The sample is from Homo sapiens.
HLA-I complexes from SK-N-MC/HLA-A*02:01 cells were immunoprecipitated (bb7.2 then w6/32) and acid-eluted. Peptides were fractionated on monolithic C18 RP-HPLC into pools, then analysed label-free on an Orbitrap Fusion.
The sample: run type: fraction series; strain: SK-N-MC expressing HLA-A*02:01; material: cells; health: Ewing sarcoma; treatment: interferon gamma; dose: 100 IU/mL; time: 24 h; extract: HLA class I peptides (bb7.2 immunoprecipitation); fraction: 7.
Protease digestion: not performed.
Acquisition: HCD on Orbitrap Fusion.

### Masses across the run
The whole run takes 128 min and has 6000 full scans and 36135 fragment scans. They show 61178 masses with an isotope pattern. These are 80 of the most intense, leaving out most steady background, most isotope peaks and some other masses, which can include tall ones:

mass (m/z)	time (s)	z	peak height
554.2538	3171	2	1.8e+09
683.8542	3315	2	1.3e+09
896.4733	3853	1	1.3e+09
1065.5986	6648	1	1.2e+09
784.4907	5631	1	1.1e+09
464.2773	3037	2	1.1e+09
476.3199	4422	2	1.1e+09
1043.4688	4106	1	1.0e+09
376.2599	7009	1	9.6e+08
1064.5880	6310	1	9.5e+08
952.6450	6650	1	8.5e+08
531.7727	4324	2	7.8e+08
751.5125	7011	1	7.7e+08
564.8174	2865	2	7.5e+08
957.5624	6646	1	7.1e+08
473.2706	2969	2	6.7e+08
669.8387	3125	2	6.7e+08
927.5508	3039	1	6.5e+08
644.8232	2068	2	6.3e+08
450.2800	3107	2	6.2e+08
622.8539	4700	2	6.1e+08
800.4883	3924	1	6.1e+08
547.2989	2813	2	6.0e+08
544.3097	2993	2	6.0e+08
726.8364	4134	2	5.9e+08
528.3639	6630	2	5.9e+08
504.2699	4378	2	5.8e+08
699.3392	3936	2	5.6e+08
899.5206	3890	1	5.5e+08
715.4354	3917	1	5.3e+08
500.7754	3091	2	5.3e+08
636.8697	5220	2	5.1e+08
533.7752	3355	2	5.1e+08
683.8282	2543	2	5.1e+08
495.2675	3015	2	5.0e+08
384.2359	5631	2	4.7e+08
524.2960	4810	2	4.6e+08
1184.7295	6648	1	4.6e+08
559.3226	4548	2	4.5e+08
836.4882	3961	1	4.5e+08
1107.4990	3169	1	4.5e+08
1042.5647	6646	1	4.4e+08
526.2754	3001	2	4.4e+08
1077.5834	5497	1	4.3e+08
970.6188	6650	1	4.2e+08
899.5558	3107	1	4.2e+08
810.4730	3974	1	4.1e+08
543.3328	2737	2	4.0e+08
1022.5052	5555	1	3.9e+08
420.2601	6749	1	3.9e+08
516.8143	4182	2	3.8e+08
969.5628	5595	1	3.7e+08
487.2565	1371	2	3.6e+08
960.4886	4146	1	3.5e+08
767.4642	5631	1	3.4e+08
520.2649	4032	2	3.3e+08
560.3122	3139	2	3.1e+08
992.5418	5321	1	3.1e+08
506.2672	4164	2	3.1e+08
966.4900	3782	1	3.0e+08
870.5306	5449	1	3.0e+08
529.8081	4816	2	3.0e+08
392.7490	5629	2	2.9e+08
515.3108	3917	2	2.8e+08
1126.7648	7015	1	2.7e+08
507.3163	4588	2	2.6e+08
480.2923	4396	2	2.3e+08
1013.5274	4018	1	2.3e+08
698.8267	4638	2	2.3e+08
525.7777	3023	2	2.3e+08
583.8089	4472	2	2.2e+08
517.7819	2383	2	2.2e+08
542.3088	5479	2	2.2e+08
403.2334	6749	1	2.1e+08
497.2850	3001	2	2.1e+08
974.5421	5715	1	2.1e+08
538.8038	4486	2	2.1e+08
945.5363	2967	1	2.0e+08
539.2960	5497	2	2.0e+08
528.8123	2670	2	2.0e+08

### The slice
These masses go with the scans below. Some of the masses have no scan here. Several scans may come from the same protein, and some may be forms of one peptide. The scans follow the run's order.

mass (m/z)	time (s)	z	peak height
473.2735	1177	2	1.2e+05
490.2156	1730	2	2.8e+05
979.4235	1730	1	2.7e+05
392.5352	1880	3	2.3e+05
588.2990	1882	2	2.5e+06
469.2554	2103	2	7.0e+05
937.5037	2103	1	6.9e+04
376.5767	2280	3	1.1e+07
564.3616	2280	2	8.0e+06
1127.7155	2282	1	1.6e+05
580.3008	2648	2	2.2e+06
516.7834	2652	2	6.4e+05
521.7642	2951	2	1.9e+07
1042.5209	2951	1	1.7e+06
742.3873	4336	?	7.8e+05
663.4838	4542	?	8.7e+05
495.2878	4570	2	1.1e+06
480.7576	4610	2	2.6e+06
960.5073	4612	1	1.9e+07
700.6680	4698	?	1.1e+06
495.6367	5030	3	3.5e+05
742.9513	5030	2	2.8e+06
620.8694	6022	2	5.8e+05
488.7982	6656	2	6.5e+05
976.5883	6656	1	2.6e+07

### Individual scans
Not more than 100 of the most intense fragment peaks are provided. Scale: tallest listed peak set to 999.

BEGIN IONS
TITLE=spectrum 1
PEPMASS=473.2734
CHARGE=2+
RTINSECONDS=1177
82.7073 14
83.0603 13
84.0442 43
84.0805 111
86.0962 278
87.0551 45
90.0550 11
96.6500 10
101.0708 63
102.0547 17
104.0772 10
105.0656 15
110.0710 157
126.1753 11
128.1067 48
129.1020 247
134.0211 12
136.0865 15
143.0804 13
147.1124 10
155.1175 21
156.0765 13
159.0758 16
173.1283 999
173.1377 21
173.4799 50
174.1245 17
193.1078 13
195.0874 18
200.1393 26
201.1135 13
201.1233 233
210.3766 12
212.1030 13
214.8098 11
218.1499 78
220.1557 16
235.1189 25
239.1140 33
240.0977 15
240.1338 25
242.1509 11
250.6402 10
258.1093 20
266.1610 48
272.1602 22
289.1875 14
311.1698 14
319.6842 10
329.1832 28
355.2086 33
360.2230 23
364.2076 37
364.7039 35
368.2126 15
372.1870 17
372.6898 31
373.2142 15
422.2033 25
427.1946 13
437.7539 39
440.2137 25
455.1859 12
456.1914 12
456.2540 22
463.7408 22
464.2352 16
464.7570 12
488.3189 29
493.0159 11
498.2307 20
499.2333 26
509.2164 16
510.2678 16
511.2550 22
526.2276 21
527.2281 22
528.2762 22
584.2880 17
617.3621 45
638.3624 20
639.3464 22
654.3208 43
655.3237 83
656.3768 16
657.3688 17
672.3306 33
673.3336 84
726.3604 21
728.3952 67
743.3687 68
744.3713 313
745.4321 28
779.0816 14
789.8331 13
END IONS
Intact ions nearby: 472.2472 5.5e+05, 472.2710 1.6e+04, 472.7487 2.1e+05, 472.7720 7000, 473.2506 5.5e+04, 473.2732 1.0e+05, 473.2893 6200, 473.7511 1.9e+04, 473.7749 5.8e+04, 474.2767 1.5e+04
Suggested sequence: SLQEKAAKA, probability 98%
Fragment annotation:
m/z 90.0550: y1
m/z 218.1499: y2
m/z 289.1875: y3
m/z 360.2230: y4
m/z 488.3189: y5
m/z 617.3621: y6
m/z 373.2142: y7^2+
m/z 201.1233: b2
m/z 329.1832: b3
m/z 728.3952: b7
m/z 364.7039: b7^2+
m/z 200.1393: y2-H2O
m/z 272.1602: y3-NH3
m/z 364.2076: y7-H2O^2+
m/z 311.1698: b3-H2O
m/z 440.2137: b4-H2O
m/z 639.3464: b6-H2O
m/z 173.1283: a2
m/z 464.7570: precursor-NH3^2+
m/z 143.0804: internal AA
m/z 240.0977: internal QE-H2O
m/z 242.1509: internal LQ
m/z 258.1093: internal QE
m/z 84.0442: E-H2O immonium
m/z 84.0805: K-NH3 immonium
m/z 86.0962: L/I immonium
m/z 101.0708: Q immonium
m/z 102.0547: E immonium

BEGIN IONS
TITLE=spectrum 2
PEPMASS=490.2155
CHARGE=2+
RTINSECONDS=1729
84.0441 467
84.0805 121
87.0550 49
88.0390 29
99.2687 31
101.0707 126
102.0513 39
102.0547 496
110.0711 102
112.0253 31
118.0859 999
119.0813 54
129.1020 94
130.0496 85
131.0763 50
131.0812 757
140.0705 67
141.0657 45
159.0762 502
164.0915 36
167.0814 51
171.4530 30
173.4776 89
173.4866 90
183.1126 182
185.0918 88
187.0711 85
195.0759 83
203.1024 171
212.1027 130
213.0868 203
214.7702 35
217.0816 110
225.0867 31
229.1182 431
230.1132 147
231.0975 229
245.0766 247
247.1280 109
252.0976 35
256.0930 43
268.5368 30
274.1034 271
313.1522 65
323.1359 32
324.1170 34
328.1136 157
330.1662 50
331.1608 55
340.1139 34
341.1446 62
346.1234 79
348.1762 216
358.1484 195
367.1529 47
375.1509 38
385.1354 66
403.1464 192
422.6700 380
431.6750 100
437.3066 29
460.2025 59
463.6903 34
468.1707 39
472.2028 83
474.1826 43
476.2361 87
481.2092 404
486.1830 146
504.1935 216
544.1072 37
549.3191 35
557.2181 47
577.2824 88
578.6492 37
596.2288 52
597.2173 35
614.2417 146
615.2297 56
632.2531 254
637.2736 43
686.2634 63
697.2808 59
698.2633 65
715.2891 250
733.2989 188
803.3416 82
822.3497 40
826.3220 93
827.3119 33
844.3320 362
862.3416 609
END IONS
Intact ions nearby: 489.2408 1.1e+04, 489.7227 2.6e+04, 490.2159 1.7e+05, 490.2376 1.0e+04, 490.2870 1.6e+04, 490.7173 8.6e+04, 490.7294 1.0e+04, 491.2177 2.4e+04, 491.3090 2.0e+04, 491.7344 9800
Suggested sequence: SADETQTEV, probability 99%
Fragment annotation:
m/z 118.0859: y1
m/z 247.1280: y2
m/z 348.1762: y3
m/z 476.2361: y4
m/z 577.2824: y5
m/z 159.0762: b2
m/z 274.1034: b3
m/z 403.1464: b4
m/z 504.1935: b5
m/z 632.2531: b6
m/z 733.2989: b7
m/z 862.3416: b8
m/z 229.1182: y2-H2O
m/z 330.1662: y3-H2O
m/z 803.3416: y7-H2O
m/z 141.0657: b2-H2O
m/z 256.0930: b3-H2O
m/z 385.1354: b4-H2O
m/z 486.1830: b5-H2O
m/z 614.2417: b6-H2O
m/z 615.2297: b6-NH3
m/z 715.2891: b7-H2O
m/z 844.3320: b8-H2O
m/z 131.0812: a2
m/z 375.1509: a4
m/z 481.2092: precursor-H2O^2+
m/z 187.0711: internal AD
m/z 203.1024: internal ET-CO
m/z 212.1027: internal TQ-H2O
m/z 213.0868: internal ET-H2O
m/z 217.0816: internal DE-CO
m/z 230.1132: internal TQ
m/z 231.0975: internal ET
m/z 245.0766: internal DE
m/z 313.1522: internal TQT-H2O
m/z 328.1136: internal DET-H2O
m/z 331.1608: internal TQT
m/z 346.1234: internal DET
m/z 460.2025: internal ETQT
m/z 474.1826: internal DETQ
m/z 84.0441: E-H2O immonium
m/z 88.0390: D immonium
m/z 101.0707: Q immonium
m/z 102.0547: E immonium

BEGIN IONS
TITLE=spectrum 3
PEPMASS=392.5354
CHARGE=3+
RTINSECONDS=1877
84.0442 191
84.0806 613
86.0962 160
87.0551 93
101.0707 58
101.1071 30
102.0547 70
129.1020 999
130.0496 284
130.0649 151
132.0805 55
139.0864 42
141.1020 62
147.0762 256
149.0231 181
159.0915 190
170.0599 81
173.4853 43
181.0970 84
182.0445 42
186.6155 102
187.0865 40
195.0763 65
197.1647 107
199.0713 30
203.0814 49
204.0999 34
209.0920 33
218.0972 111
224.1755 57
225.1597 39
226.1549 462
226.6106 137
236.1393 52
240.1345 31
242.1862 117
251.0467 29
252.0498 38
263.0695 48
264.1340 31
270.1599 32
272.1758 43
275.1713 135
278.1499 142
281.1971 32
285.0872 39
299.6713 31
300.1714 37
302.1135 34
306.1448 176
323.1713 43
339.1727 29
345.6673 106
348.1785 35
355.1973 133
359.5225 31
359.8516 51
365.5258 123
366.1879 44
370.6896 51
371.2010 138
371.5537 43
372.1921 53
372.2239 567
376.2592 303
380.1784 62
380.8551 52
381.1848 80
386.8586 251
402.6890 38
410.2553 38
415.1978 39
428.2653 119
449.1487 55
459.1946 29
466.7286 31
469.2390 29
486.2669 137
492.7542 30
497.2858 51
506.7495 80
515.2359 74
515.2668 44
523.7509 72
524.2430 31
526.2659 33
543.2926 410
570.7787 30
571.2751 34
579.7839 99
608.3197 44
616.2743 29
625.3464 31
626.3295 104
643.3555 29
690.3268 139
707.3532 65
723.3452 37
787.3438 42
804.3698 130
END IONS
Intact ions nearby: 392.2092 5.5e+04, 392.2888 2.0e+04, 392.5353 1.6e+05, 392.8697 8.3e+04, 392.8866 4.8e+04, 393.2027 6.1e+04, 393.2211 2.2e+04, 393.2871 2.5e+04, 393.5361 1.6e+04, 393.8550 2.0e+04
Suggested sequence: KLWDM(+15.99)NPKQ, probability 99%
Fragment annotation:
m/z 147.0762: y1
m/z 275.1713: y2
m/z 372.2239: y3
m/z 186.6155: y3^2+
m/z 486.2669: y4
m/z 242.1862: b2
m/z 428.2653: b3
m/z 543.2926: b4
m/z 690.3268: b5
m/z 345.6673: b5^2+
m/z 804.3698: b6
m/z 402.6890: b6^2+
m/z 515.2668: b8^2+
m/z 130.0496: y1-NH3
m/z 355.1973: y3-NH3
m/z 469.2390: y4-NH3
m/z 616.2743: y5-NH3
m/z 459.1946: y7-NH3^2+
m/z 224.1755: b2-H2O
m/z 225.1597: b2-NH3
m/z 410.2553: b3-H2O
m/z 526.2659: b4-NH3
m/z 626.3295: b5-CH4SO
m/z 787.3438: b6-NH3
m/z 506.7495: b8-NH3^2+
m/z 101.1071: a1
m/z 371.2010: precursor-CH4SO^3+
m/z 386.8586: precursor-NH3^3+
m/z 415.1978: internal LWD
m/z 449.1487: internal WDM(+15.99)
m/z 84.0442: Q-NH3 immonium
m/z 84.0806: K-NH3 immonium
m/z 86.0962: L/I immonium
m/z 87.0551: N immonium
m/z 101.0707: Q immonium
m/z 159.0915: W immonium

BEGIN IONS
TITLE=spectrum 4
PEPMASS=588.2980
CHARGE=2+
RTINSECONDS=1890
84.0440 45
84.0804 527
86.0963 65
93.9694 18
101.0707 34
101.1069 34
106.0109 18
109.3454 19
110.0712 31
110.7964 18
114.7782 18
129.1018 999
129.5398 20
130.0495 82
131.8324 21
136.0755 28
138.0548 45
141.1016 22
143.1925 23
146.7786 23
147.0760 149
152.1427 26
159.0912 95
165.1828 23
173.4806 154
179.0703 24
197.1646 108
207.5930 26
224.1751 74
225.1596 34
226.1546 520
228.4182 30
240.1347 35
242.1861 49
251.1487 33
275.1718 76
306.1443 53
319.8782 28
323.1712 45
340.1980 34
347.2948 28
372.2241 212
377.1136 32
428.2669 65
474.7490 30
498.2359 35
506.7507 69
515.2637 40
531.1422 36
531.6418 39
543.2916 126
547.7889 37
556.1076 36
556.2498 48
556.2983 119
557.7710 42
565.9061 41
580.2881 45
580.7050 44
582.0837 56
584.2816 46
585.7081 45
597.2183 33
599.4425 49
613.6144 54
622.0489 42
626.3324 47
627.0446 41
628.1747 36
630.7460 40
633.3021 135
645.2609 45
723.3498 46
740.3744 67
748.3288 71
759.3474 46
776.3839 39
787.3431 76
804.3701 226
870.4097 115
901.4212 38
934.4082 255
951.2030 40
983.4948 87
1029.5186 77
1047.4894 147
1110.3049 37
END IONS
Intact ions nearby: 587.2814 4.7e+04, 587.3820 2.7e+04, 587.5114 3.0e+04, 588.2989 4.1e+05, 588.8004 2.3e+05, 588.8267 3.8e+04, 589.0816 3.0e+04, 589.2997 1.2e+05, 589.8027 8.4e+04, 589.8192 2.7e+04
Same neutral mass as scan 3, at another charge and at about the same time. The peaks in common include that scan's b2, b3, b4, b6, b8^2+, y1, y2 and y3.
Suggested sequence: KLWDM(+15.99)NPKQ, probability 99%
Fragment annotation:
m/z 147.0760: y1
m/z 275.1718: y2
m/z 372.2241: y3
m/z 633.3021: y5
m/z 748.3288: y6
m/z 934.4082: y7
m/z 1047.4894: y8
m/z 242.1861: b2
m/z 428.2669: b3
m/z 543.2916: b4
m/z 804.3701: b6
m/z 901.4212: b7
m/z 1029.5186: b8
m/z 515.2637: b8^2+
m/z 130.0495: y1-NH3
m/z 870.4097: y7-CH4SO
m/z 983.4948: y8-CH4SO
m/z 224.1751: b2-H2O
m/z 225.1596: b2-NH3
m/z 626.3324: b5-CH4SO
m/z 740.3744: b6-CH4SO
m/z 787.3431: b6-NH3
m/z 506.7507: b8-NH3^2+
m/z 101.1069: a1
m/z 556.2983: precursor-CH4SO^2+
m/z 340.1980: internal NPK
m/z 377.1136: internal DM(+15.99)N
m/z 84.0440: Q-NH3 immonium
m/z 84.0804: K-NH3 immonium
m/z 86.0963: L/I immonium
m/z 101.0707: Q immonium
m/z 159.0912: W immonium

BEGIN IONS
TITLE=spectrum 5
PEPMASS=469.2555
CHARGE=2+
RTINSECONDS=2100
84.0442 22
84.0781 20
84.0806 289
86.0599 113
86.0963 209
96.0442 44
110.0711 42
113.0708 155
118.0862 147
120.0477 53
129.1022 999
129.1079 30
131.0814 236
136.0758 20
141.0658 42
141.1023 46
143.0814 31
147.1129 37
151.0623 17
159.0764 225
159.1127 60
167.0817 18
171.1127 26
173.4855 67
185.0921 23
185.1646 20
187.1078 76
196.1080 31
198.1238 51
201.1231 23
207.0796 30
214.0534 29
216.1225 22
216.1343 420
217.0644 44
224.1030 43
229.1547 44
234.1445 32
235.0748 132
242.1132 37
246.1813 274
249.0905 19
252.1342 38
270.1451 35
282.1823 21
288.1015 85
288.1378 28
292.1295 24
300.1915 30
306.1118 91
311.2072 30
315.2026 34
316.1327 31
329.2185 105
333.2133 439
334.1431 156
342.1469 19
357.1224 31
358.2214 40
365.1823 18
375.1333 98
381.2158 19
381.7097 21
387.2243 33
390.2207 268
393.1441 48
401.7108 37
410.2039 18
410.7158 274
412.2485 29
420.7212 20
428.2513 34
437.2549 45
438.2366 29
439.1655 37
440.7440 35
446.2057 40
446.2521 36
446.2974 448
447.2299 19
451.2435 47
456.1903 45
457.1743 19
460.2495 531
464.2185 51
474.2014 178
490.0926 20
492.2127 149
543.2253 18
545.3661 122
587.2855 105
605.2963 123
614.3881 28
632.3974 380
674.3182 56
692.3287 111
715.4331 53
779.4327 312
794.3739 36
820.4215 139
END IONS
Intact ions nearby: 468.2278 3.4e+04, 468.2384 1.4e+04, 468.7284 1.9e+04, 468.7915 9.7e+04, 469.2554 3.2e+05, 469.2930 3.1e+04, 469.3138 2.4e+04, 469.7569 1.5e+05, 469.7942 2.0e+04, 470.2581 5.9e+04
Suggested sequence: GTM(+15.99)SVISKV, probability 99%
Fragment annotation:
m/z 118.0862: y1
m/z 246.1813: y2
m/z 333.2133: y3
m/z 446.2974: y4
m/z 545.3661: y5
m/z 632.3974: y6
m/z 779.4327: y7
m/z 390.2207: y7^2+
m/z 440.7440: y8^2+
m/z 159.0764: b2
m/z 306.1118: b3
m/z 393.1441: b4
m/z 492.2127: b5
m/z 605.2963: b6
m/z 692.3287: b7
m/z 820.4215: b8
m/z 410.7158: b8^2+
m/z 229.1547: y2-NH3
m/z 315.2026: y3-H2O
m/z 614.3881: y6-H2O
m/z 715.4331: y7-CH4SO
m/z 358.2214: y7-CH4SO^2+
m/z 381.2158: y7-H2O^2+
m/z 381.7097: y7-NH3^2+
m/z 141.0658: b2-H2O
m/z 242.1132: b3-CH4SO
m/z 288.1015: b3-H2O
m/z 375.1333: b4-H2O
m/z 474.2014: b5-H2O
m/z 587.2855: b6-H2O
m/z 674.3182: b7-H2O
m/z 401.7108: b8-H2O^2+
m/z 131.0814: a2
m/z 464.2185: a5
m/z 437.2549: precursor-CH4SO^2+
m/z 460.2495: precursor-H2O^2+
m/z 159.1127: internal SV-CO
m/z 187.1078: internal SV
m/z 198.1238: internal SK-H2O
m/z 201.1231: internal IS
m/z 207.0796: internal M(+15.99)S-CO
m/z 216.1343: internal SK
m/z 217.0644: internal M(+15.99)S-H2O
m/z 235.0748: internal M(+15.99)S
m/z 249.0905: internal TM(+15.99)
m/z 282.1823: internal SVI-H2O
m/z 300.1915: internal SVI
m/z 311.2072: internal ISK-H2O
m/z 316.1327: internal M(+15.99)SV-H2O
m/z 329.2185: internal ISK
m/z 334.1431: internal M(+15.99)SV
m/z 387.2243: internal SVIS
m/z 447.2299: internal M(+15.99)SVI
m/z 84.0806: K-NH3 immonium
m/z 86.0963: L/I immonium

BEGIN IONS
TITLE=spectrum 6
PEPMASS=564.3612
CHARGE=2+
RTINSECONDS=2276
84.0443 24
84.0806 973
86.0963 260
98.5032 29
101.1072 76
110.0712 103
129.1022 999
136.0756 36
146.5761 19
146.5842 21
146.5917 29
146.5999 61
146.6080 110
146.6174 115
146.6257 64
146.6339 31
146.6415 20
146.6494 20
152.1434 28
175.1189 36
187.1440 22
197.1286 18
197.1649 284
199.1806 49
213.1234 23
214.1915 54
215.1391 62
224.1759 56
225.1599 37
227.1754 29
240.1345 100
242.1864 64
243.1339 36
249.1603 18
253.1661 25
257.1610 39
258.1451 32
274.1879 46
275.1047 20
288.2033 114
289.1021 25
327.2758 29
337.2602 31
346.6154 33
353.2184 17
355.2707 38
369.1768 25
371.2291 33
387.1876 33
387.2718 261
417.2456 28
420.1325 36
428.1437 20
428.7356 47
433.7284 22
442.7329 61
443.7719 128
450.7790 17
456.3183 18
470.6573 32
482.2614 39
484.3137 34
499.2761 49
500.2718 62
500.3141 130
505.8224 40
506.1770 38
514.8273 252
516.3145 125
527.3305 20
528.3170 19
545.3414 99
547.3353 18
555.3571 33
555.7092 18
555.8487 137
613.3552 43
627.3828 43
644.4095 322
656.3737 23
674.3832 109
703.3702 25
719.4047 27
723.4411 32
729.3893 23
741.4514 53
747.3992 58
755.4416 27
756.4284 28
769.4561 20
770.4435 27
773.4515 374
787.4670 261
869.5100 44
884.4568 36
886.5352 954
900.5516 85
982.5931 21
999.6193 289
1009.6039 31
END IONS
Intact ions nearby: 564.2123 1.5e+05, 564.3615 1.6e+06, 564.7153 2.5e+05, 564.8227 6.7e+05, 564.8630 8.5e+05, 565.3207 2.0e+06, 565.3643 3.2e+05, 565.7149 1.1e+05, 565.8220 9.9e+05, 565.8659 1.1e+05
Suggested sequence: KILEKEIRV, probability 99%
Fragment annotation:
m/z 274.1879: y2
m/z 387.2718: y3
m/z 516.3145: y4
m/z 644.4095: y5
m/z 773.4515: y6
m/z 886.5352: y7
m/z 443.7719: y7^2+
m/z 999.6193: y8
m/z 500.3141: y8^2+
m/z 242.1864: b2
m/z 355.2707: b3
m/z 484.3137: b4
m/z 741.4514: b6
m/z 371.2291: b6^2+
m/z 505.8224: b8^2+
m/z 257.1610: y2-NH3
m/z 627.3828: y5-NH3
m/z 755.4416: y6-H2O
m/z 756.4284: y6-NH3
m/z 869.5100: y7-NH3
m/z 982.5931: y8-NH3
m/z 224.1759: b2-H2O
m/z 225.1599: b2-NH3
m/z 337.2602: b3-H2O
m/z 723.4411: b6-H2O
m/z 101.1072: a1
m/z 214.1915: a2
m/z 327.2758: a3
m/z 456.3183: a4
m/z 555.3571: precursor-H2O^2+
m/z 555.8487: precursor-NH3^2+
m/z 199.1806: internal IL-CO
m/z 215.1391: internal LE-CO
m/z 227.1754: internal IL
m/z 240.1345: internal EK-H2O
m/z 243.1339: internal LE
m/z 258.1451: internal EK
m/z 369.1768: internal EKE-H2O
m/z 387.1876: internal EKE
m/z 500.2718: internal LEKE
m/z 527.3305: internal KEIR
m/z 84.0443: E-H2O immonium
m/z 84.0806: K-NH3 immonium
m/z 86.0963: L/I immonium

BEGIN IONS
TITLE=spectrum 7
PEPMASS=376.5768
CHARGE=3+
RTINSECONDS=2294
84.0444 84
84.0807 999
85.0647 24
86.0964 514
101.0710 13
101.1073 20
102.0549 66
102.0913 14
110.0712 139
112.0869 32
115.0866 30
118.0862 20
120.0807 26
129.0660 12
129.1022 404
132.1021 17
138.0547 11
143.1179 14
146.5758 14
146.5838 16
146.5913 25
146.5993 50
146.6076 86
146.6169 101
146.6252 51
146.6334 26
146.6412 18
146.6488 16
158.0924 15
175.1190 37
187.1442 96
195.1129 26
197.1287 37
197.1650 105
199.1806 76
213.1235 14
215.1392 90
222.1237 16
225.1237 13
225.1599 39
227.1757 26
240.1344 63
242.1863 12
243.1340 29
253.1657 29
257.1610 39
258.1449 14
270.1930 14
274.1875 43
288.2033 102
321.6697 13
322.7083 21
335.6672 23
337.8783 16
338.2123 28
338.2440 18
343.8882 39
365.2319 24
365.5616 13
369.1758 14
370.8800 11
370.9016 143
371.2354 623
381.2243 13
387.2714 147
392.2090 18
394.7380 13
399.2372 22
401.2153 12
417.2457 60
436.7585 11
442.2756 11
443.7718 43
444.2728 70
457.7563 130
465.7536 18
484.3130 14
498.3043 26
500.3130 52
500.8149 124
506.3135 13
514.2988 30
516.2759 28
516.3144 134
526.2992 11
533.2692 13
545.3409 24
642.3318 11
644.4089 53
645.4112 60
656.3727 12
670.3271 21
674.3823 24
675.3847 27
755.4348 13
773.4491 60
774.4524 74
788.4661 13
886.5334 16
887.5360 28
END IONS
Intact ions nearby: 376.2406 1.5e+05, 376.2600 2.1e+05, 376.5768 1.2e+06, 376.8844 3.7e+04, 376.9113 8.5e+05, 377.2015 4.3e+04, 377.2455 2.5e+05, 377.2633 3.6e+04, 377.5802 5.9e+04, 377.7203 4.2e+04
The same neutral mass as scan 6, in a different charge state and at about the same time. Shared peaks include scan 6's y2, y3, y4, y5, y6, y7, y7^2+ and y8^2+.
Suggested sequence: KILEKEIRV, probability 99%
Fragment annotation:
m/z 118.0862: y1
m/z 274.1875: y2
m/z 387.2714: y3
m/z 516.3144: y4
m/z 644.4089: y5
m/z 322.7083: y5^2+
m/z 773.4491: y6
m/z 886.5334: y7
m/z 443.7718: y7^2+
m/z 500.3130: y8^2+
m/z 242.1863: b2
m/z 484.3130: b4
m/z 257.1610: y2-NH3
m/z 498.3043: y4-H2O
m/z 755.4348: y6-H2O
m/z 225.1599: b2-NH3
m/z 338.2440: b3-NH3
m/z 101.1073: a1
m/z 370.9016: precursor-NH3^3+
m/z 381.2243: internal EIR-H2O
m/z 399.2372: internal EIR
m/z 84.0444: E-H2O immonium
m/z 84.0807: K-NH3 immonium
m/z 86.0964: L/I immonium
m/z 102.0549: E immonium
m/z 112.0869: R-NH3 immonium

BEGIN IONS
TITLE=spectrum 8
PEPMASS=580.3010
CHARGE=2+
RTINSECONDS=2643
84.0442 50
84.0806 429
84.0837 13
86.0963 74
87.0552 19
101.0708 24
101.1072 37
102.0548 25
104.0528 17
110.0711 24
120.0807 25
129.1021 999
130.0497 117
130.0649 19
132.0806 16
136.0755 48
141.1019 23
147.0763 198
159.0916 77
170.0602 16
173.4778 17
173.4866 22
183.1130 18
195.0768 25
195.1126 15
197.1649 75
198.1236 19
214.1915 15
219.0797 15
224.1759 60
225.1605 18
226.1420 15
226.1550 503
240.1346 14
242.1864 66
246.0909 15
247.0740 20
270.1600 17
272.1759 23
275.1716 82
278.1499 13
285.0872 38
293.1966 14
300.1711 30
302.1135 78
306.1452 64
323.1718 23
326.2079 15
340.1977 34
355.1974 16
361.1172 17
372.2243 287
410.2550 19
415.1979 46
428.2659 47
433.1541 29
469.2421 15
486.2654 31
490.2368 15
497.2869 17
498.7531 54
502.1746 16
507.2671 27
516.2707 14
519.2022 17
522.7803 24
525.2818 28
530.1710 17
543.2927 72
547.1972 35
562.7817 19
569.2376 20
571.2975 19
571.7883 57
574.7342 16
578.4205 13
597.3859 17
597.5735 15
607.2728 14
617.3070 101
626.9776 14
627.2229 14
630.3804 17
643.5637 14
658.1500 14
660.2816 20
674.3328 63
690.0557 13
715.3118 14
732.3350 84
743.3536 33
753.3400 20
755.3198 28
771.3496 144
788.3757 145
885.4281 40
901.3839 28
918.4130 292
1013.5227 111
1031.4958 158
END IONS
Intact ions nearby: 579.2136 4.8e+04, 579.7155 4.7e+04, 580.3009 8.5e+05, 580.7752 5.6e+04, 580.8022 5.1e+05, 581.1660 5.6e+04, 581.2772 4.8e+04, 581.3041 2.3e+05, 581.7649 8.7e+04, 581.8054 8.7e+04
Relative to scan 4, the neutral mass is about 15.99 Da lighter. Shared peaks include that scan's b2, b3, b4, y1, y2 and y3. Moved by the same mass, divided by the ion's charge: scan 4's b6 to 788.3757, b7 to 885.4281, b8 to 1013.5227, b8^2+ to 507.2671, y5 to 617.3070.
Suggested sequence: KLWDMNPKQ, probability 99%
Fragment annotation:
m/z 147.0763: y1
m/z 275.1716: y2
m/z 372.2243: y3
m/z 486.2654: y4
m/z 617.3070: y5
m/z 732.3350: y6
m/z 918.4130: y7
m/z 1031.4958: y8
m/z 242.1864: b2
m/z 428.2659: b3
m/z 543.2927: b4
m/z 674.3328: b5
m/z 788.3757: b6
m/z 885.4281: b7
m/z 1013.5227: b8
m/z 507.2671: b8^2+
m/z 130.0497: y1-NH3
m/z 355.1974: y3-NH3
m/z 469.2421: y4-NH3
m/z 715.3118: y6-NH3
m/z 901.3839: y7-NH3
m/z 224.1759: b2-H2O
m/z 225.1605: b2-NH3
m/z 410.2550: b3-H2O
m/z 525.2818: b4-H2O
m/z 771.3496: b6-NH3
m/z 498.7531: b8-NH3^2+
m/z 101.1072: a1
m/z 214.1915: a2
m/z 571.2975: precursor-H2O^2+
m/z 571.7883: precursor-NH3^2+
m/z 219.0797: internal DM-CO
m/z 226.1550: internal PK
m/z 246.0909: internal MN
m/z 247.0740: internal DM
m/z 272.1759: internal LW-CO
m/z 300.1711: internal LW
m/z 302.1135: internal WD
m/z 340.1977: internal NPK
m/z 361.1172: internal DMN
m/z 415.1979: internal LWD
m/z 433.1541: internal WDM
m/z 547.1972: internal WDMN
m/z 84.0442: Q-NH3 immonium
m/z 84.0806: K-NH3 immonium
m/z 86.0963: L/I immonium
m/z 87.0552: N immonium
m/z 101.0708: Q immonium
m/z 104.0528: M immonium
m/z 159.0916: W immonium

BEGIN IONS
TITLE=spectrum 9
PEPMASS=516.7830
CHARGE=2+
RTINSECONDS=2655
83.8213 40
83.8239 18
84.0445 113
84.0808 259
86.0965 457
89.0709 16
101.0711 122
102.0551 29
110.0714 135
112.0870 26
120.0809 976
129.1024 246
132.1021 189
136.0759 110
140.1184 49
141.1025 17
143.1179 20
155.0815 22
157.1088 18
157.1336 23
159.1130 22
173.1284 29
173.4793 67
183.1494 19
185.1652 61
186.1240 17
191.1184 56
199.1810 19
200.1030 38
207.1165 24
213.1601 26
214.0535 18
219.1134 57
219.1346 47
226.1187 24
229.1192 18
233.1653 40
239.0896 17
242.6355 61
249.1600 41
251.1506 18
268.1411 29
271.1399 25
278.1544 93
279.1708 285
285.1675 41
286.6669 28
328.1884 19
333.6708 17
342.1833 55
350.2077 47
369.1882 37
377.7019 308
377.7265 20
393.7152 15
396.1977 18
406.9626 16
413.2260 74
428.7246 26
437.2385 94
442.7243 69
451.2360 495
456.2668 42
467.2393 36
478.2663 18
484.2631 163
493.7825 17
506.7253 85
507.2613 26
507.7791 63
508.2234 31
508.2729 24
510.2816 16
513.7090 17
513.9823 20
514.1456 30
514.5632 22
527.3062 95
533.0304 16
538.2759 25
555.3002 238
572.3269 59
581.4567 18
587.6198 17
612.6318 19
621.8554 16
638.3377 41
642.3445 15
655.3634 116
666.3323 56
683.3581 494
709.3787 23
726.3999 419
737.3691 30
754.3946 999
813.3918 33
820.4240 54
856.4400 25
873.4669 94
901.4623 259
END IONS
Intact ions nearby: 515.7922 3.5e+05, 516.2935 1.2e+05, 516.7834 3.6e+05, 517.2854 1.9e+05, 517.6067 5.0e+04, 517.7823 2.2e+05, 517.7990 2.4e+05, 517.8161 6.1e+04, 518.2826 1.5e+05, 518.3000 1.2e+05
Suggested sequence: RQQAAQAFI, probability 99%
Fragment annotation:
m/z 132.1021: y1
m/z 279.1708: y2
m/z 350.2077: y3
m/z 478.2663: y4
m/z 285.1675: b2
m/z 413.2260: b3
m/z 484.2631: b4
m/z 242.6355: b4^2+
m/z 555.3002: b5
m/z 278.1544: b5^2+
m/z 683.3581: b6
m/z 342.1833: b6^2+
m/z 754.3946: b7
m/z 377.7019: b7^2+
m/z 901.4623: b8
m/z 451.2360: b8^2+
m/z 268.1411: b2-NH3
m/z 396.1977: b3-NH3
m/z 467.2393: b4-NH3
m/z 538.2759: b5-NH3
m/z 666.3323: b6-NH3
m/z 333.6708: b6-NH3^2+
m/z 737.3691: b7-NH3
m/z 369.1882: b7-NH3^2+
m/z 442.7243: b8-NH3^2+
m/z 456.2668: a4
m/z 527.3062: a5
m/z 655.3634: a6
m/z 726.3999: a7
m/z 873.4669: a8
m/z 507.7791: precursor-H2O^2+
m/z 508.2729: precursor-NH3^2+
m/z 191.1184: internal AF-CO
m/z 200.1030: internal QA
m/z 219.1134: internal AF
m/z 271.1399: internal QAA
m/z 84.0445: Q-NH3 immonium
m/z 86.0965: L/I immonium
m/z 101.0711: Q immonium
m/z 112.0870: R-NH3 immonium
m/z 120.0809: F immonium

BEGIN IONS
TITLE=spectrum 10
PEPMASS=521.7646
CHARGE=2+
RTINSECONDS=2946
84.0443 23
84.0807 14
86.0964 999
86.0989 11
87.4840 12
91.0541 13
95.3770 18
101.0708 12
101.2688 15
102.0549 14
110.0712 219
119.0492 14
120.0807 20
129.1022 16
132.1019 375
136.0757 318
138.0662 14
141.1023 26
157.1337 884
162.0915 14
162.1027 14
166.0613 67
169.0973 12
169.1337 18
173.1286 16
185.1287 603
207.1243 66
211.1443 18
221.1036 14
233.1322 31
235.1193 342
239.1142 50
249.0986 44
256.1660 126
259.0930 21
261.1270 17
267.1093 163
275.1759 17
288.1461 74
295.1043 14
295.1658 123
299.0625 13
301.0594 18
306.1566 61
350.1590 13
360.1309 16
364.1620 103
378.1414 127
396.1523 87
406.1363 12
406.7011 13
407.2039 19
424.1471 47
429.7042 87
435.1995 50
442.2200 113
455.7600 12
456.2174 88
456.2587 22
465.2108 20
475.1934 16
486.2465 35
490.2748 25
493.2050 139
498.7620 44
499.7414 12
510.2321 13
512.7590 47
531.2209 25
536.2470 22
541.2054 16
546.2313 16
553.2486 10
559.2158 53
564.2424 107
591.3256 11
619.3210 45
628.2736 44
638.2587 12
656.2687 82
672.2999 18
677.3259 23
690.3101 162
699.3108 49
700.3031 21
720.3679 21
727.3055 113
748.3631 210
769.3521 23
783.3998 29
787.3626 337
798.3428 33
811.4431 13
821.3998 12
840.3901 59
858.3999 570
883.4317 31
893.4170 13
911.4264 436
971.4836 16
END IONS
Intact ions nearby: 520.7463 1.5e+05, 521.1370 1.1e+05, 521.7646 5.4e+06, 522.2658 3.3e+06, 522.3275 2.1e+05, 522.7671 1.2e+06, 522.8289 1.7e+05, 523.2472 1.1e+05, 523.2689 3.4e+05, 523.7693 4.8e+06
Suggested sequence: ALAPHEEYI, probability 99%
Fragment annotation:
m/z 132.1019: y1
m/z 295.1658: y2
m/z 553.2486: y4
m/z 690.3101: y5
m/z 787.3626: y6
m/z 858.3999: y7
m/z 429.7042: y7^2+
m/z 971.4836: y8
m/z 486.2465: y8^2+
m/z 185.1287: b2
m/z 256.1660: b3
m/z 490.2748: b5
m/z 619.3210: b6
m/z 748.3631: b7
m/z 911.4264: b8
m/z 456.2174: b8^2+
m/z 672.2999: y5-H2O
m/z 769.3521: y6-H2O
m/z 840.3901: y7-H2O
m/z 893.4170: b8-H2O
m/z 157.1337: a2
m/z 591.3256: a6
m/z 720.3679: a7
m/z 883.4317: a8
m/z 512.7590: precursor-H2O^2+
m/z 141.1023: internal AP-CO
m/z 169.0973: internal AP
m/z 207.1243: internal PH-CO
m/z 235.1193: internal PH
m/z 239.1142: internal HE-CO
m/z 249.0986: internal HE-H2O
m/z 259.0930: internal EE
m/z 267.1093: internal HE
m/z 306.1566: internal APH
m/z 364.1620: internal PHE
m/z 378.1414: internal HEE-H2O
m/z 396.1523: internal HEE
m/z 435.1995: internal APHE
m/z 493.2050: internal PHEE
m/z 559.2158: internal HEEY
m/z 656.2687: internal PHEEY
m/z 84.0443: E-H2O immonium
m/z 86.0964: L/I immonium
m/z 102.0549: E immonium
m/z 110.0712: H immonium
m/z 136.0757: Y immonium

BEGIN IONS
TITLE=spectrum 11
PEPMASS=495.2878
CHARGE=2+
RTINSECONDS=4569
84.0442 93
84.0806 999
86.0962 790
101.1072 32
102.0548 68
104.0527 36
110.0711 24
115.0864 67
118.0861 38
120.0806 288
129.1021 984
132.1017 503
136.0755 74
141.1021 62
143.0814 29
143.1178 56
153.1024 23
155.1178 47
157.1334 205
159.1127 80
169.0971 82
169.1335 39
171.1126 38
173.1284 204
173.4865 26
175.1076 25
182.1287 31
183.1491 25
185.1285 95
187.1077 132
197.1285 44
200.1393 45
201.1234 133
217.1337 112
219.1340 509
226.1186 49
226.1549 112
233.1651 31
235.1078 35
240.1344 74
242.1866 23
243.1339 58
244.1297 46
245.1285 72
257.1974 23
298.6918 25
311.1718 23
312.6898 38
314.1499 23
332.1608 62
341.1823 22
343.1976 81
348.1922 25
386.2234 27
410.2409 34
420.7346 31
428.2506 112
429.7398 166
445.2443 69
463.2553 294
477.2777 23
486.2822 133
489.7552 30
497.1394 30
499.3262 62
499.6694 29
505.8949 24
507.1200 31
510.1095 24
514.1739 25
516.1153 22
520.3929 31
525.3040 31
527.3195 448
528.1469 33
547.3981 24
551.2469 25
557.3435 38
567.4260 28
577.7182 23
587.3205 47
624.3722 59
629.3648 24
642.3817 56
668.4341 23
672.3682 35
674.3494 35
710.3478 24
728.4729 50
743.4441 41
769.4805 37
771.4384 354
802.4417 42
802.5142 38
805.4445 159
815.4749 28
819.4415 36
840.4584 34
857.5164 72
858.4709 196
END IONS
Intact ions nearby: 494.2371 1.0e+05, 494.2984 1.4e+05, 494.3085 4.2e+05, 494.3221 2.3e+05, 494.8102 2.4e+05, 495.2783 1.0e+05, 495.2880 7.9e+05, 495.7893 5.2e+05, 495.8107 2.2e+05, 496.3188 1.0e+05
Suggested sequence: ALKDVPFSL, probability 99%
Fragment annotation:
m/z 132.1017: y1
m/z 219.1340: y2
m/z 463.2553: y4
m/z 805.4445: y7
m/z 185.1285: b2
m/z 428.2506: b4
m/z 527.3195: b5
m/z 624.3722: b6
m/z 312.6898: b6^2+
m/z 771.4384: b7
m/z 386.2234: b7^2+
m/z 858.4709: b8
m/z 429.7398: b8^2+
m/z 201.1234: y2-H2O
m/z 348.1922: y3-H2O
m/z 445.2443: y4-H2O
m/z 410.2409: b4-H2O
m/z 840.4584: b8-H2O
m/z 420.7346: b8-H2O^2+
m/z 157.1334: a2
m/z 499.3262: a5
m/z 743.4441: a7
m/z 486.2822: precursor-H2O^2+
m/z 169.1335: internal VP-CO
m/z 197.1285: internal VP
m/z 217.1337: internal PF-CO
m/z 235.1078: internal FS
m/z 242.1866: internal LK
m/z 244.1297: internal KD
m/z 245.1285: internal PF
m/z 314.1499: internal PFS-H2O
m/z 332.1608: internal PFS
m/z 343.1976: internal KDV
m/z 84.0806: K-NH3 immonium
m/z 86.0962: L/I immonium
m/z 101.1072: K immonium
m/z 120.0806: F immonium

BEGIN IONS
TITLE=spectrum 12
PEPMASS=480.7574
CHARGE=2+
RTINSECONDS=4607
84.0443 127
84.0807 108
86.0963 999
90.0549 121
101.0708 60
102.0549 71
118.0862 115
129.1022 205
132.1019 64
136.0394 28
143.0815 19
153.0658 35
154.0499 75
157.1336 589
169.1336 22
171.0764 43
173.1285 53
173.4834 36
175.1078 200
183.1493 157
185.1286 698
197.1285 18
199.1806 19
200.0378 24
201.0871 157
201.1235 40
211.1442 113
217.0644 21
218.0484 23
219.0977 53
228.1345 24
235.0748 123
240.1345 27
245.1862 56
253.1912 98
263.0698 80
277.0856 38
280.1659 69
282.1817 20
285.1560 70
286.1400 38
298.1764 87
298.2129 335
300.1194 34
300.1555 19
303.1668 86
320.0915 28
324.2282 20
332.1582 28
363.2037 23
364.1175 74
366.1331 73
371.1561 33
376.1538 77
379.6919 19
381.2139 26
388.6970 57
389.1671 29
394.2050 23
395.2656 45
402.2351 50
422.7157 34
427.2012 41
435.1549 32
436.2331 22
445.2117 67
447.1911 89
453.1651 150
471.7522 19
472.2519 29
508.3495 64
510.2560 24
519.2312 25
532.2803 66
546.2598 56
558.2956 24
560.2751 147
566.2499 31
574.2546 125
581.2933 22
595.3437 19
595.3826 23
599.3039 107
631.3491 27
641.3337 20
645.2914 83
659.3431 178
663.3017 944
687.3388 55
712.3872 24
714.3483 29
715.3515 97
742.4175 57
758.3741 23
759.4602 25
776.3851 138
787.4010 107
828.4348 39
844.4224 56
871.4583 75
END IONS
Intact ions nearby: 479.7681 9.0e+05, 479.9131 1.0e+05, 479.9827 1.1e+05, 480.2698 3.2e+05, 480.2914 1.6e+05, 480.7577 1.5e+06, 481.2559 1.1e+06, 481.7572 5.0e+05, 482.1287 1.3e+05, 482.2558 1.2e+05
Suggested sequence: ALLPLSM(+15.99)EA, probability 99%
Fragment annotation:
m/z 90.0549: y1
m/z 219.0977: y2
m/z 366.1331: y3
m/z 453.1651: y4
m/z 566.2499: y5
m/z 663.3017: y6
m/z 776.3851: y7
m/z 185.1286: b2
m/z 298.2129: b3
m/z 395.2656: b4
m/z 508.3495: b5
m/z 595.3826: b6
m/z 742.4175: b7
m/z 871.4583: b8
m/z 201.0871: y2-H2O
m/z 389.1671: y4-CH4SO
m/z 435.1549: y4-H2O
m/z 599.3039: y6-CH4SO
m/z 645.2914: y6-H2O
m/z 712.3872: y7-CH4SO
m/z 758.3741: y7-H2O
m/z 157.1336: a2
m/z 471.7522: precursor-H2O^2+
m/z 173.1285: internal LS-CO
m/z 183.1493: internal LP-CO
m/z 201.1235: internal LS
m/z 211.1442: internal LP
m/z 217.0644: internal SM(+15.99)-H2O
m/z 235.0748: internal SM(+15.99)
m/z 277.0856: internal M(+15.99)E
m/z 280.1659: internal PLS-H2O
m/z 298.1764: internal PLS
m/z 324.2282: internal LLP
m/z 364.1175: internal SM(+15.99)E
m/z 445.2117: internal PLSM(+15.99)
m/z 574.2546: internal PLSM(+15.99)E
m/z 84.0443: E-H2O immonium
m/z 86.0963: L/I immonium
m/z 102.0549: E immonium

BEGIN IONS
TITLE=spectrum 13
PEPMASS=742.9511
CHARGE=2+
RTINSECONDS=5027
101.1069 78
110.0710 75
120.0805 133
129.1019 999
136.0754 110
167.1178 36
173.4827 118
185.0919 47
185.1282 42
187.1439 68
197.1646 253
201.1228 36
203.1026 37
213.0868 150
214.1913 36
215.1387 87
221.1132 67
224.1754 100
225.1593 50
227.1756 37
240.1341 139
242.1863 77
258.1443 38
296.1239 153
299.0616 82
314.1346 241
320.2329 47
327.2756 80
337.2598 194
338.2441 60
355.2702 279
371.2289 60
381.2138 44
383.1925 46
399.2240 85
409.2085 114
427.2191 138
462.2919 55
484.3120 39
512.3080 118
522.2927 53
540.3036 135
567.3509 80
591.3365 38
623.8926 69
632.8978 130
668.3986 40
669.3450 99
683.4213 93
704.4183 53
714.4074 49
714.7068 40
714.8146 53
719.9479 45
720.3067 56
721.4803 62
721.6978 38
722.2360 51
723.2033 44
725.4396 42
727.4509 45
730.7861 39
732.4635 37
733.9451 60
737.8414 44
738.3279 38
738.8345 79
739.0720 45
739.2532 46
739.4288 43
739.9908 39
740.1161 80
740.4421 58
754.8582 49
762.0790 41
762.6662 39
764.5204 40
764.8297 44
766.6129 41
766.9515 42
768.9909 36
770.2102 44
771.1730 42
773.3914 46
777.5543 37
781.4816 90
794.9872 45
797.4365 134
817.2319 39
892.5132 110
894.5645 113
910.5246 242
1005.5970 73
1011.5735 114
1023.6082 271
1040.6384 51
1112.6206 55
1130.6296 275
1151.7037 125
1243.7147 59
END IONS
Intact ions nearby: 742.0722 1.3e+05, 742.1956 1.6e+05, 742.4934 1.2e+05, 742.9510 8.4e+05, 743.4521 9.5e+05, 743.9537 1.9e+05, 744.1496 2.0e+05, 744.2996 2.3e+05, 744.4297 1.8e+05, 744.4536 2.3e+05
Suggested sequence: KLLPDTILEKLTT, probability 99%
Fragment annotation:
m/z 221.1132: y2
m/z 462.2919: y4
m/z 591.3365: y5
m/z 704.4183: y6
m/z 1130.6296: y10
m/z 1243.7147: y11
m/z 242.1863: b2
m/z 355.2702: b3
m/z 567.3509: b5
m/z 668.3986: b6
m/z 781.4816: b7
m/z 894.5645: b8
m/z 1023.6082: b9
m/z 512.3080: b9^2+
m/z 1151.7037: b10
m/z 632.8978: b11^2+
m/z 683.4213: b12^2+
m/z 203.1026: y2-H2O
m/z 1112.6206: y10-H2O
m/z 224.1754: b2-H2O
m/z 225.1593: b2-NH3
m/z 337.2598: b3-H2O
m/z 338.2441: b3-NH3
m/z 1005.5970: b9-H2O
m/z 623.8926: b11-H2O^2+
m/z 101.1069: a1
m/z 214.1913: a2
m/z 327.2756: a3
m/z 733.9451: precursor-H2O^2+
m/z 296.1239: internal PDT-H2O
m/z 314.1346: internal PDT
m/z 371.2289: internal LEK
m/z 427.2191: internal LPDT
m/z 484.3120: internal ILEK
m/z 540.3036: internal PDTIL
m/z 669.3450: internal PDTILE

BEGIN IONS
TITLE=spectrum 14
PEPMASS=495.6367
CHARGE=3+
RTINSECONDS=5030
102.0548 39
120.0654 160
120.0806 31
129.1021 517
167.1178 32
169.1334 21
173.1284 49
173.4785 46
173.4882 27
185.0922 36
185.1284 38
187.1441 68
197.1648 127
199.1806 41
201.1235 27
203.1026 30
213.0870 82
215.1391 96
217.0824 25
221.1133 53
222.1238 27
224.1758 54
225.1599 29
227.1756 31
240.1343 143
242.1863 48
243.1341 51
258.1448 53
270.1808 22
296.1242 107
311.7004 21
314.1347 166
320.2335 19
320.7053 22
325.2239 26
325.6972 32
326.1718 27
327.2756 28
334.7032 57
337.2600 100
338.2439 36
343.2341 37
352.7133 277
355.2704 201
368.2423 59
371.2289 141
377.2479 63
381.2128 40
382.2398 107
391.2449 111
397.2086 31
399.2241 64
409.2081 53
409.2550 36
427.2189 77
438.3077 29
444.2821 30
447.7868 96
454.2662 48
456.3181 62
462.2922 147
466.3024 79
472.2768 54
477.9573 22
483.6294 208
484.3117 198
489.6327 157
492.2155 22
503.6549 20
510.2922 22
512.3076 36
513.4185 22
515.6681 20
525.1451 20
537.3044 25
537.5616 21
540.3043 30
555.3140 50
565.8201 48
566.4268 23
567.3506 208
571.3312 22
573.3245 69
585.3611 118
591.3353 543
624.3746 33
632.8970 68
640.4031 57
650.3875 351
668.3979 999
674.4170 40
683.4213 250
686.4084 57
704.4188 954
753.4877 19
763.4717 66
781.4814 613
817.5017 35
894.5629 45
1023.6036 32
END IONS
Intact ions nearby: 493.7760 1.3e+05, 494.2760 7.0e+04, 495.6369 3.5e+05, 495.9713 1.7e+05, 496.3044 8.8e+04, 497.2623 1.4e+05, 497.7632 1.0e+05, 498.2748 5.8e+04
The same neutral mass as scan 13, at another charge and at about the same time. Recurring here: scan 13's b9, b9^2+, b11^2+, b12^2+, y2, y4, y5 and y6.
Suggested sequence: KLLPDTILEKLTT, probability 99%
Fragment annotation:
m/z 120.0654: y1
m/z 221.1133: y2
m/z 462.2922: y4
m/z 591.3353: y5
m/z 704.4188: y6
m/z 352.7133: y6^2+
m/z 817.5017: y7
m/z 409.2550: y7^2+
m/z 565.8201: y10^2+
m/z 242.1863: b2
m/z 355.2704: b3
m/z 567.3506: b5
m/z 668.3979: b6
m/z 334.7032: b6^2+
m/z 781.4814: b7
m/z 391.2449: b7^2+
m/z 894.5629: b8
m/z 447.7868: b8^2+
m/z 1023.6036: b9
m/z 512.3076: b9^2+
m/z 632.8970: b11^2+
m/z 683.4213: b12^2+
m/z 102.0548: y1-H2O
m/z 203.1026: y2-H2O
m/z 444.2821: y4-H2O
m/z 573.3245: y5-H2O
m/z 686.4084: y6-H2O
m/z 224.1758: b2-H2O
m/z 225.1599: b2-NH3
m/z 337.2600: b3-H2O
m/z 338.2439: b3-NH3
m/z 169.1334: b3-H2O^2+
m/z 650.3875: b6-H2O
m/z 325.6972: b6-H2O^2+
m/z 763.4717: b7-H2O
m/z 382.2398: b7-H2O^2+
m/z 674.4170: b12-H2O^2+
m/z 327.2756: a3
m/z 640.4031: a6
m/z 753.4877: a7
m/z 489.6327: precursor-H2O^3+
m/z 185.0922: internal PD-CO
m/z 187.1441: internal TI-CO
m/z 199.1806: internal LL-CO
m/z 213.0870: internal PD
m/z 215.1391: internal TI
m/z 217.0824: internal DT
m/z 227.1756: internal LL
m/z 240.1343: internal EK-H2O
m/z 243.1341: internal LE
m/z 258.1448: internal EK
m/z 296.1242: internal PDT-H2O
m/z 314.1347: internal PDT
m/z 325.2239: internal KLT-H2O
m/z 326.1718: internal LPD
m/z 343.2341: internal KLT
m/z 371.2289: internal LEK
m/z 427.2189: internal LPDT
m/z 472.2768: internal EKLT
m/z 484.3117: internal ILEK
m/z 540.3043: internal PDTIL

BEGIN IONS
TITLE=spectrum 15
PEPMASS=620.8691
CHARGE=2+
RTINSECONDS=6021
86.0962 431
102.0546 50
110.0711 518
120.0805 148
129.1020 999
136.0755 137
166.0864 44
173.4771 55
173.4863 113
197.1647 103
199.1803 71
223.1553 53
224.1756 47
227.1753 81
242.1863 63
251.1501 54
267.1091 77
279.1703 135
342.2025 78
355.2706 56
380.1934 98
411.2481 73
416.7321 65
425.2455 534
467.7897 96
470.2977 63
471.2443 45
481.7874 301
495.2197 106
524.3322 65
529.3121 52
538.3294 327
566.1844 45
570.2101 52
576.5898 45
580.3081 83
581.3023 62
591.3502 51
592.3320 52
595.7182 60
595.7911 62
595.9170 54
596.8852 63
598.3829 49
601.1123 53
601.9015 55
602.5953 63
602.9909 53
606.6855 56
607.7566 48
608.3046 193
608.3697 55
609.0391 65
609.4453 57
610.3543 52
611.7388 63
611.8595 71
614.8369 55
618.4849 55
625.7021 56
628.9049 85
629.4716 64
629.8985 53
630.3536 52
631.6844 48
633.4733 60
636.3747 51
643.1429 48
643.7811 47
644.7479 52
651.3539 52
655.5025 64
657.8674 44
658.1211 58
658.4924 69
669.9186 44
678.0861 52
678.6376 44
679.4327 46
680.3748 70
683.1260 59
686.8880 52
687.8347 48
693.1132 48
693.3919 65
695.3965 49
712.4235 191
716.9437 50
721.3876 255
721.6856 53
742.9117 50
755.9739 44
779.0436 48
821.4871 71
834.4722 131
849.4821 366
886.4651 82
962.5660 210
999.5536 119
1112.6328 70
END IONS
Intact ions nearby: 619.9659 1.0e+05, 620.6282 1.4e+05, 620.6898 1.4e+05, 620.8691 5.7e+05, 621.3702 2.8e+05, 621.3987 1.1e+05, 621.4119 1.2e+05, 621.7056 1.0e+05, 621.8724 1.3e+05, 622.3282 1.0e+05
Suggested sequence: KLIDLEHLLF, probability 99%
Fragment annotation:
m/z 166.0864: y1
m/z 279.1703: y2
m/z 529.3121: y4
m/z 886.4651: y7
m/z 999.5536: y8
m/z 1112.6328: y9
m/z 242.1863: b2
m/z 355.2706: b3
m/z 470.2977: b4
m/z 712.4235: b6
m/z 849.4821: b7
m/z 425.2455: b7^2+
m/z 962.5660: b8
m/z 481.7874: b8^2+
m/z 538.3294: b9^2+
m/z 224.1756: b2-H2O
m/z 695.3965: b6-NH3
m/z 416.7321: b7-NH3^2+
m/z 821.4871: a7
m/z 611.8595: precursor-H2O^2+
m/z 342.2025: internal LID
m/z 380.1934: internal LEH
m/z 471.2443: internal IDLE
m/z 495.2197: internal DLEH
m/z 86.0962: L/I immonium
m/z 102.0546: E immonium
m/z 110.0711: H immonium
m/z 120.0805: F immonium

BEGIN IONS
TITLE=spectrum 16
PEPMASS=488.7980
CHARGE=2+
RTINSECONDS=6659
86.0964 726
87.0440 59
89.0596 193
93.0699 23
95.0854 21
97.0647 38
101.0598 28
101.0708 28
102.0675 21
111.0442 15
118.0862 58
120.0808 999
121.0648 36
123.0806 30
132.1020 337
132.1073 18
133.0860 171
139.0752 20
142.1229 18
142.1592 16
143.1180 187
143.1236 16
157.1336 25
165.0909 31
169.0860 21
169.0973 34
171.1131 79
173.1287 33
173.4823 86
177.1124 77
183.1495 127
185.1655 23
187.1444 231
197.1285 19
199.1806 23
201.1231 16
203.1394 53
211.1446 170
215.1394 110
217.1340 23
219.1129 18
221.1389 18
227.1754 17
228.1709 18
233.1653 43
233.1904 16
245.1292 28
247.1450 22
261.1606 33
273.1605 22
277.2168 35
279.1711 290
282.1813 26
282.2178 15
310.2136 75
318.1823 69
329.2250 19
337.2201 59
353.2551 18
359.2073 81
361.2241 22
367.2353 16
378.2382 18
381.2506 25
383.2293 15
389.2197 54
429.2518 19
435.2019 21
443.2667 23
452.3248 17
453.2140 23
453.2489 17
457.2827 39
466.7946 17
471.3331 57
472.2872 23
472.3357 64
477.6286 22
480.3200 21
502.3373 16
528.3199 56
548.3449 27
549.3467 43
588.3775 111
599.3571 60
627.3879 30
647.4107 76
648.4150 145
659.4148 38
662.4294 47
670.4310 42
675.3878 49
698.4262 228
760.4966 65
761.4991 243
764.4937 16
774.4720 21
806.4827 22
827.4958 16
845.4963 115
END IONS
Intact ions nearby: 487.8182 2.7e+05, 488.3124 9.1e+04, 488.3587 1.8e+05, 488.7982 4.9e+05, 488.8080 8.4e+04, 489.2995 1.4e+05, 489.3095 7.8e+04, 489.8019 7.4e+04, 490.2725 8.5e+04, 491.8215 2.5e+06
Suggested sequence: GLFAPLVFL, probability 98%
Fragment annotation:
m/z 132.1020: y1
m/z 279.1711: y2
m/z 378.2382: y3
m/z 588.3775: y5
m/z 659.4148: y6
m/z 806.4827: y7
m/z 171.1131: b2
m/z 318.1823: b3
m/z 389.2197: b4
m/z 599.3571: b6
m/z 698.4262: b7
m/z 845.4963: b8
m/z 261.1606: y2-H2O
m/z 143.1180: a2
m/z 361.2241: a4
m/z 670.4310: a7
m/z 169.0973: internal AP
m/z 183.1495: internal PL-CO
m/z 211.1446: internal PL
m/z 219.1129: internal FA
m/z 247.1450: internal VF
m/z 282.1813: internal APL
m/z 310.2136: internal PLV
m/z 381.2506: internal APLV
m/z 429.2518: internal LFAP
m/z 457.2827: internal PLVF
m/z 86.0964: L/I immonium
m/z 120.0808: F immonium

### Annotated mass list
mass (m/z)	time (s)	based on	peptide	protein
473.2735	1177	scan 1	SLQEKAAKA	HMMR
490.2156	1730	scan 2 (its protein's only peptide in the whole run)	SADETQTEV	NSD2 (rests on one peptide)
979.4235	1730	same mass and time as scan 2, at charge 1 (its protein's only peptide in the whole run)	SADETQTEV	NSD2 (rests on one peptide)
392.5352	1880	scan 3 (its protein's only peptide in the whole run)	KLWDM(+15.99)NPKQ	TTC3 (rests on one peptide)
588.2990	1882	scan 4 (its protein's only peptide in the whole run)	KLWDM(+15.99)NPKQ	TTC3 (rests on one peptide)
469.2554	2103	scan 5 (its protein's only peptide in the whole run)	GTM(+15.99)SVISKV	CILK1 (rests on one peptide)
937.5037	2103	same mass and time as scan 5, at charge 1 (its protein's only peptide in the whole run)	GTM(+15.99)SVISKV	CILK1 (rests on one peptide)
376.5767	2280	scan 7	KILEKEIRV	HMMR
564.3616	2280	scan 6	KILEKEIRV	HMMR
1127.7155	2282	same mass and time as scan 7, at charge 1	KILEKEIRV	HMMR
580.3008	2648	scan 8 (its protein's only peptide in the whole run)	KLWDMNPKQ	TTC3 (rests on one peptide)
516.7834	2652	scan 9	RQQAAQAFI	NOL7
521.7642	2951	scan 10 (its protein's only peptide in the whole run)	ALAPHEEYI	TMTC3 (rests on one peptide)
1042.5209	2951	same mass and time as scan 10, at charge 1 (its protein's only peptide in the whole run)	ALAPHEEYI	TMTC3 (rests on one peptide)
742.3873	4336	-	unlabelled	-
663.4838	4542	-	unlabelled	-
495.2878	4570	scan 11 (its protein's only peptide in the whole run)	ALKDVPFSL	TGIF1 (rests on one peptide)
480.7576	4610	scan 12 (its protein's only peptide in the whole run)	ALLPLSM(+15.99)EA	RREB1 (rests on one peptide)
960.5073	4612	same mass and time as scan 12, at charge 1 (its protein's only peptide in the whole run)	ALLPLSM(+15.99)EA	RREB1 (rests on one peptide)
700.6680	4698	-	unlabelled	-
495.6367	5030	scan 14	KLLPDTILEKLTT	NOL7
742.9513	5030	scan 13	KLLPDTILEKLTT	NOL7
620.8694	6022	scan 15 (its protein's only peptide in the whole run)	KLIDLEHLLF	RNF168 (rests on one peptide)
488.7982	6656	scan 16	GLFAPLVFL	SLC16A1
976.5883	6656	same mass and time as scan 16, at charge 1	GLFAPLVFL	SLC16A1

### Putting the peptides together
- Scans 1, 6 and 7: 2 peptides of Hyaluronan mediated motility receptor (HMMR, O75330). These scans cover residues 85-93 and 479-487 of its 724 residues.
- Scans 9, 13 and 14: 2 peptides of U3 small nucleolar RNA-associated protein NOL7 (NOL7, Q9UMY1). These scans cover residues 112-124 and 186-194 of its 257 residues.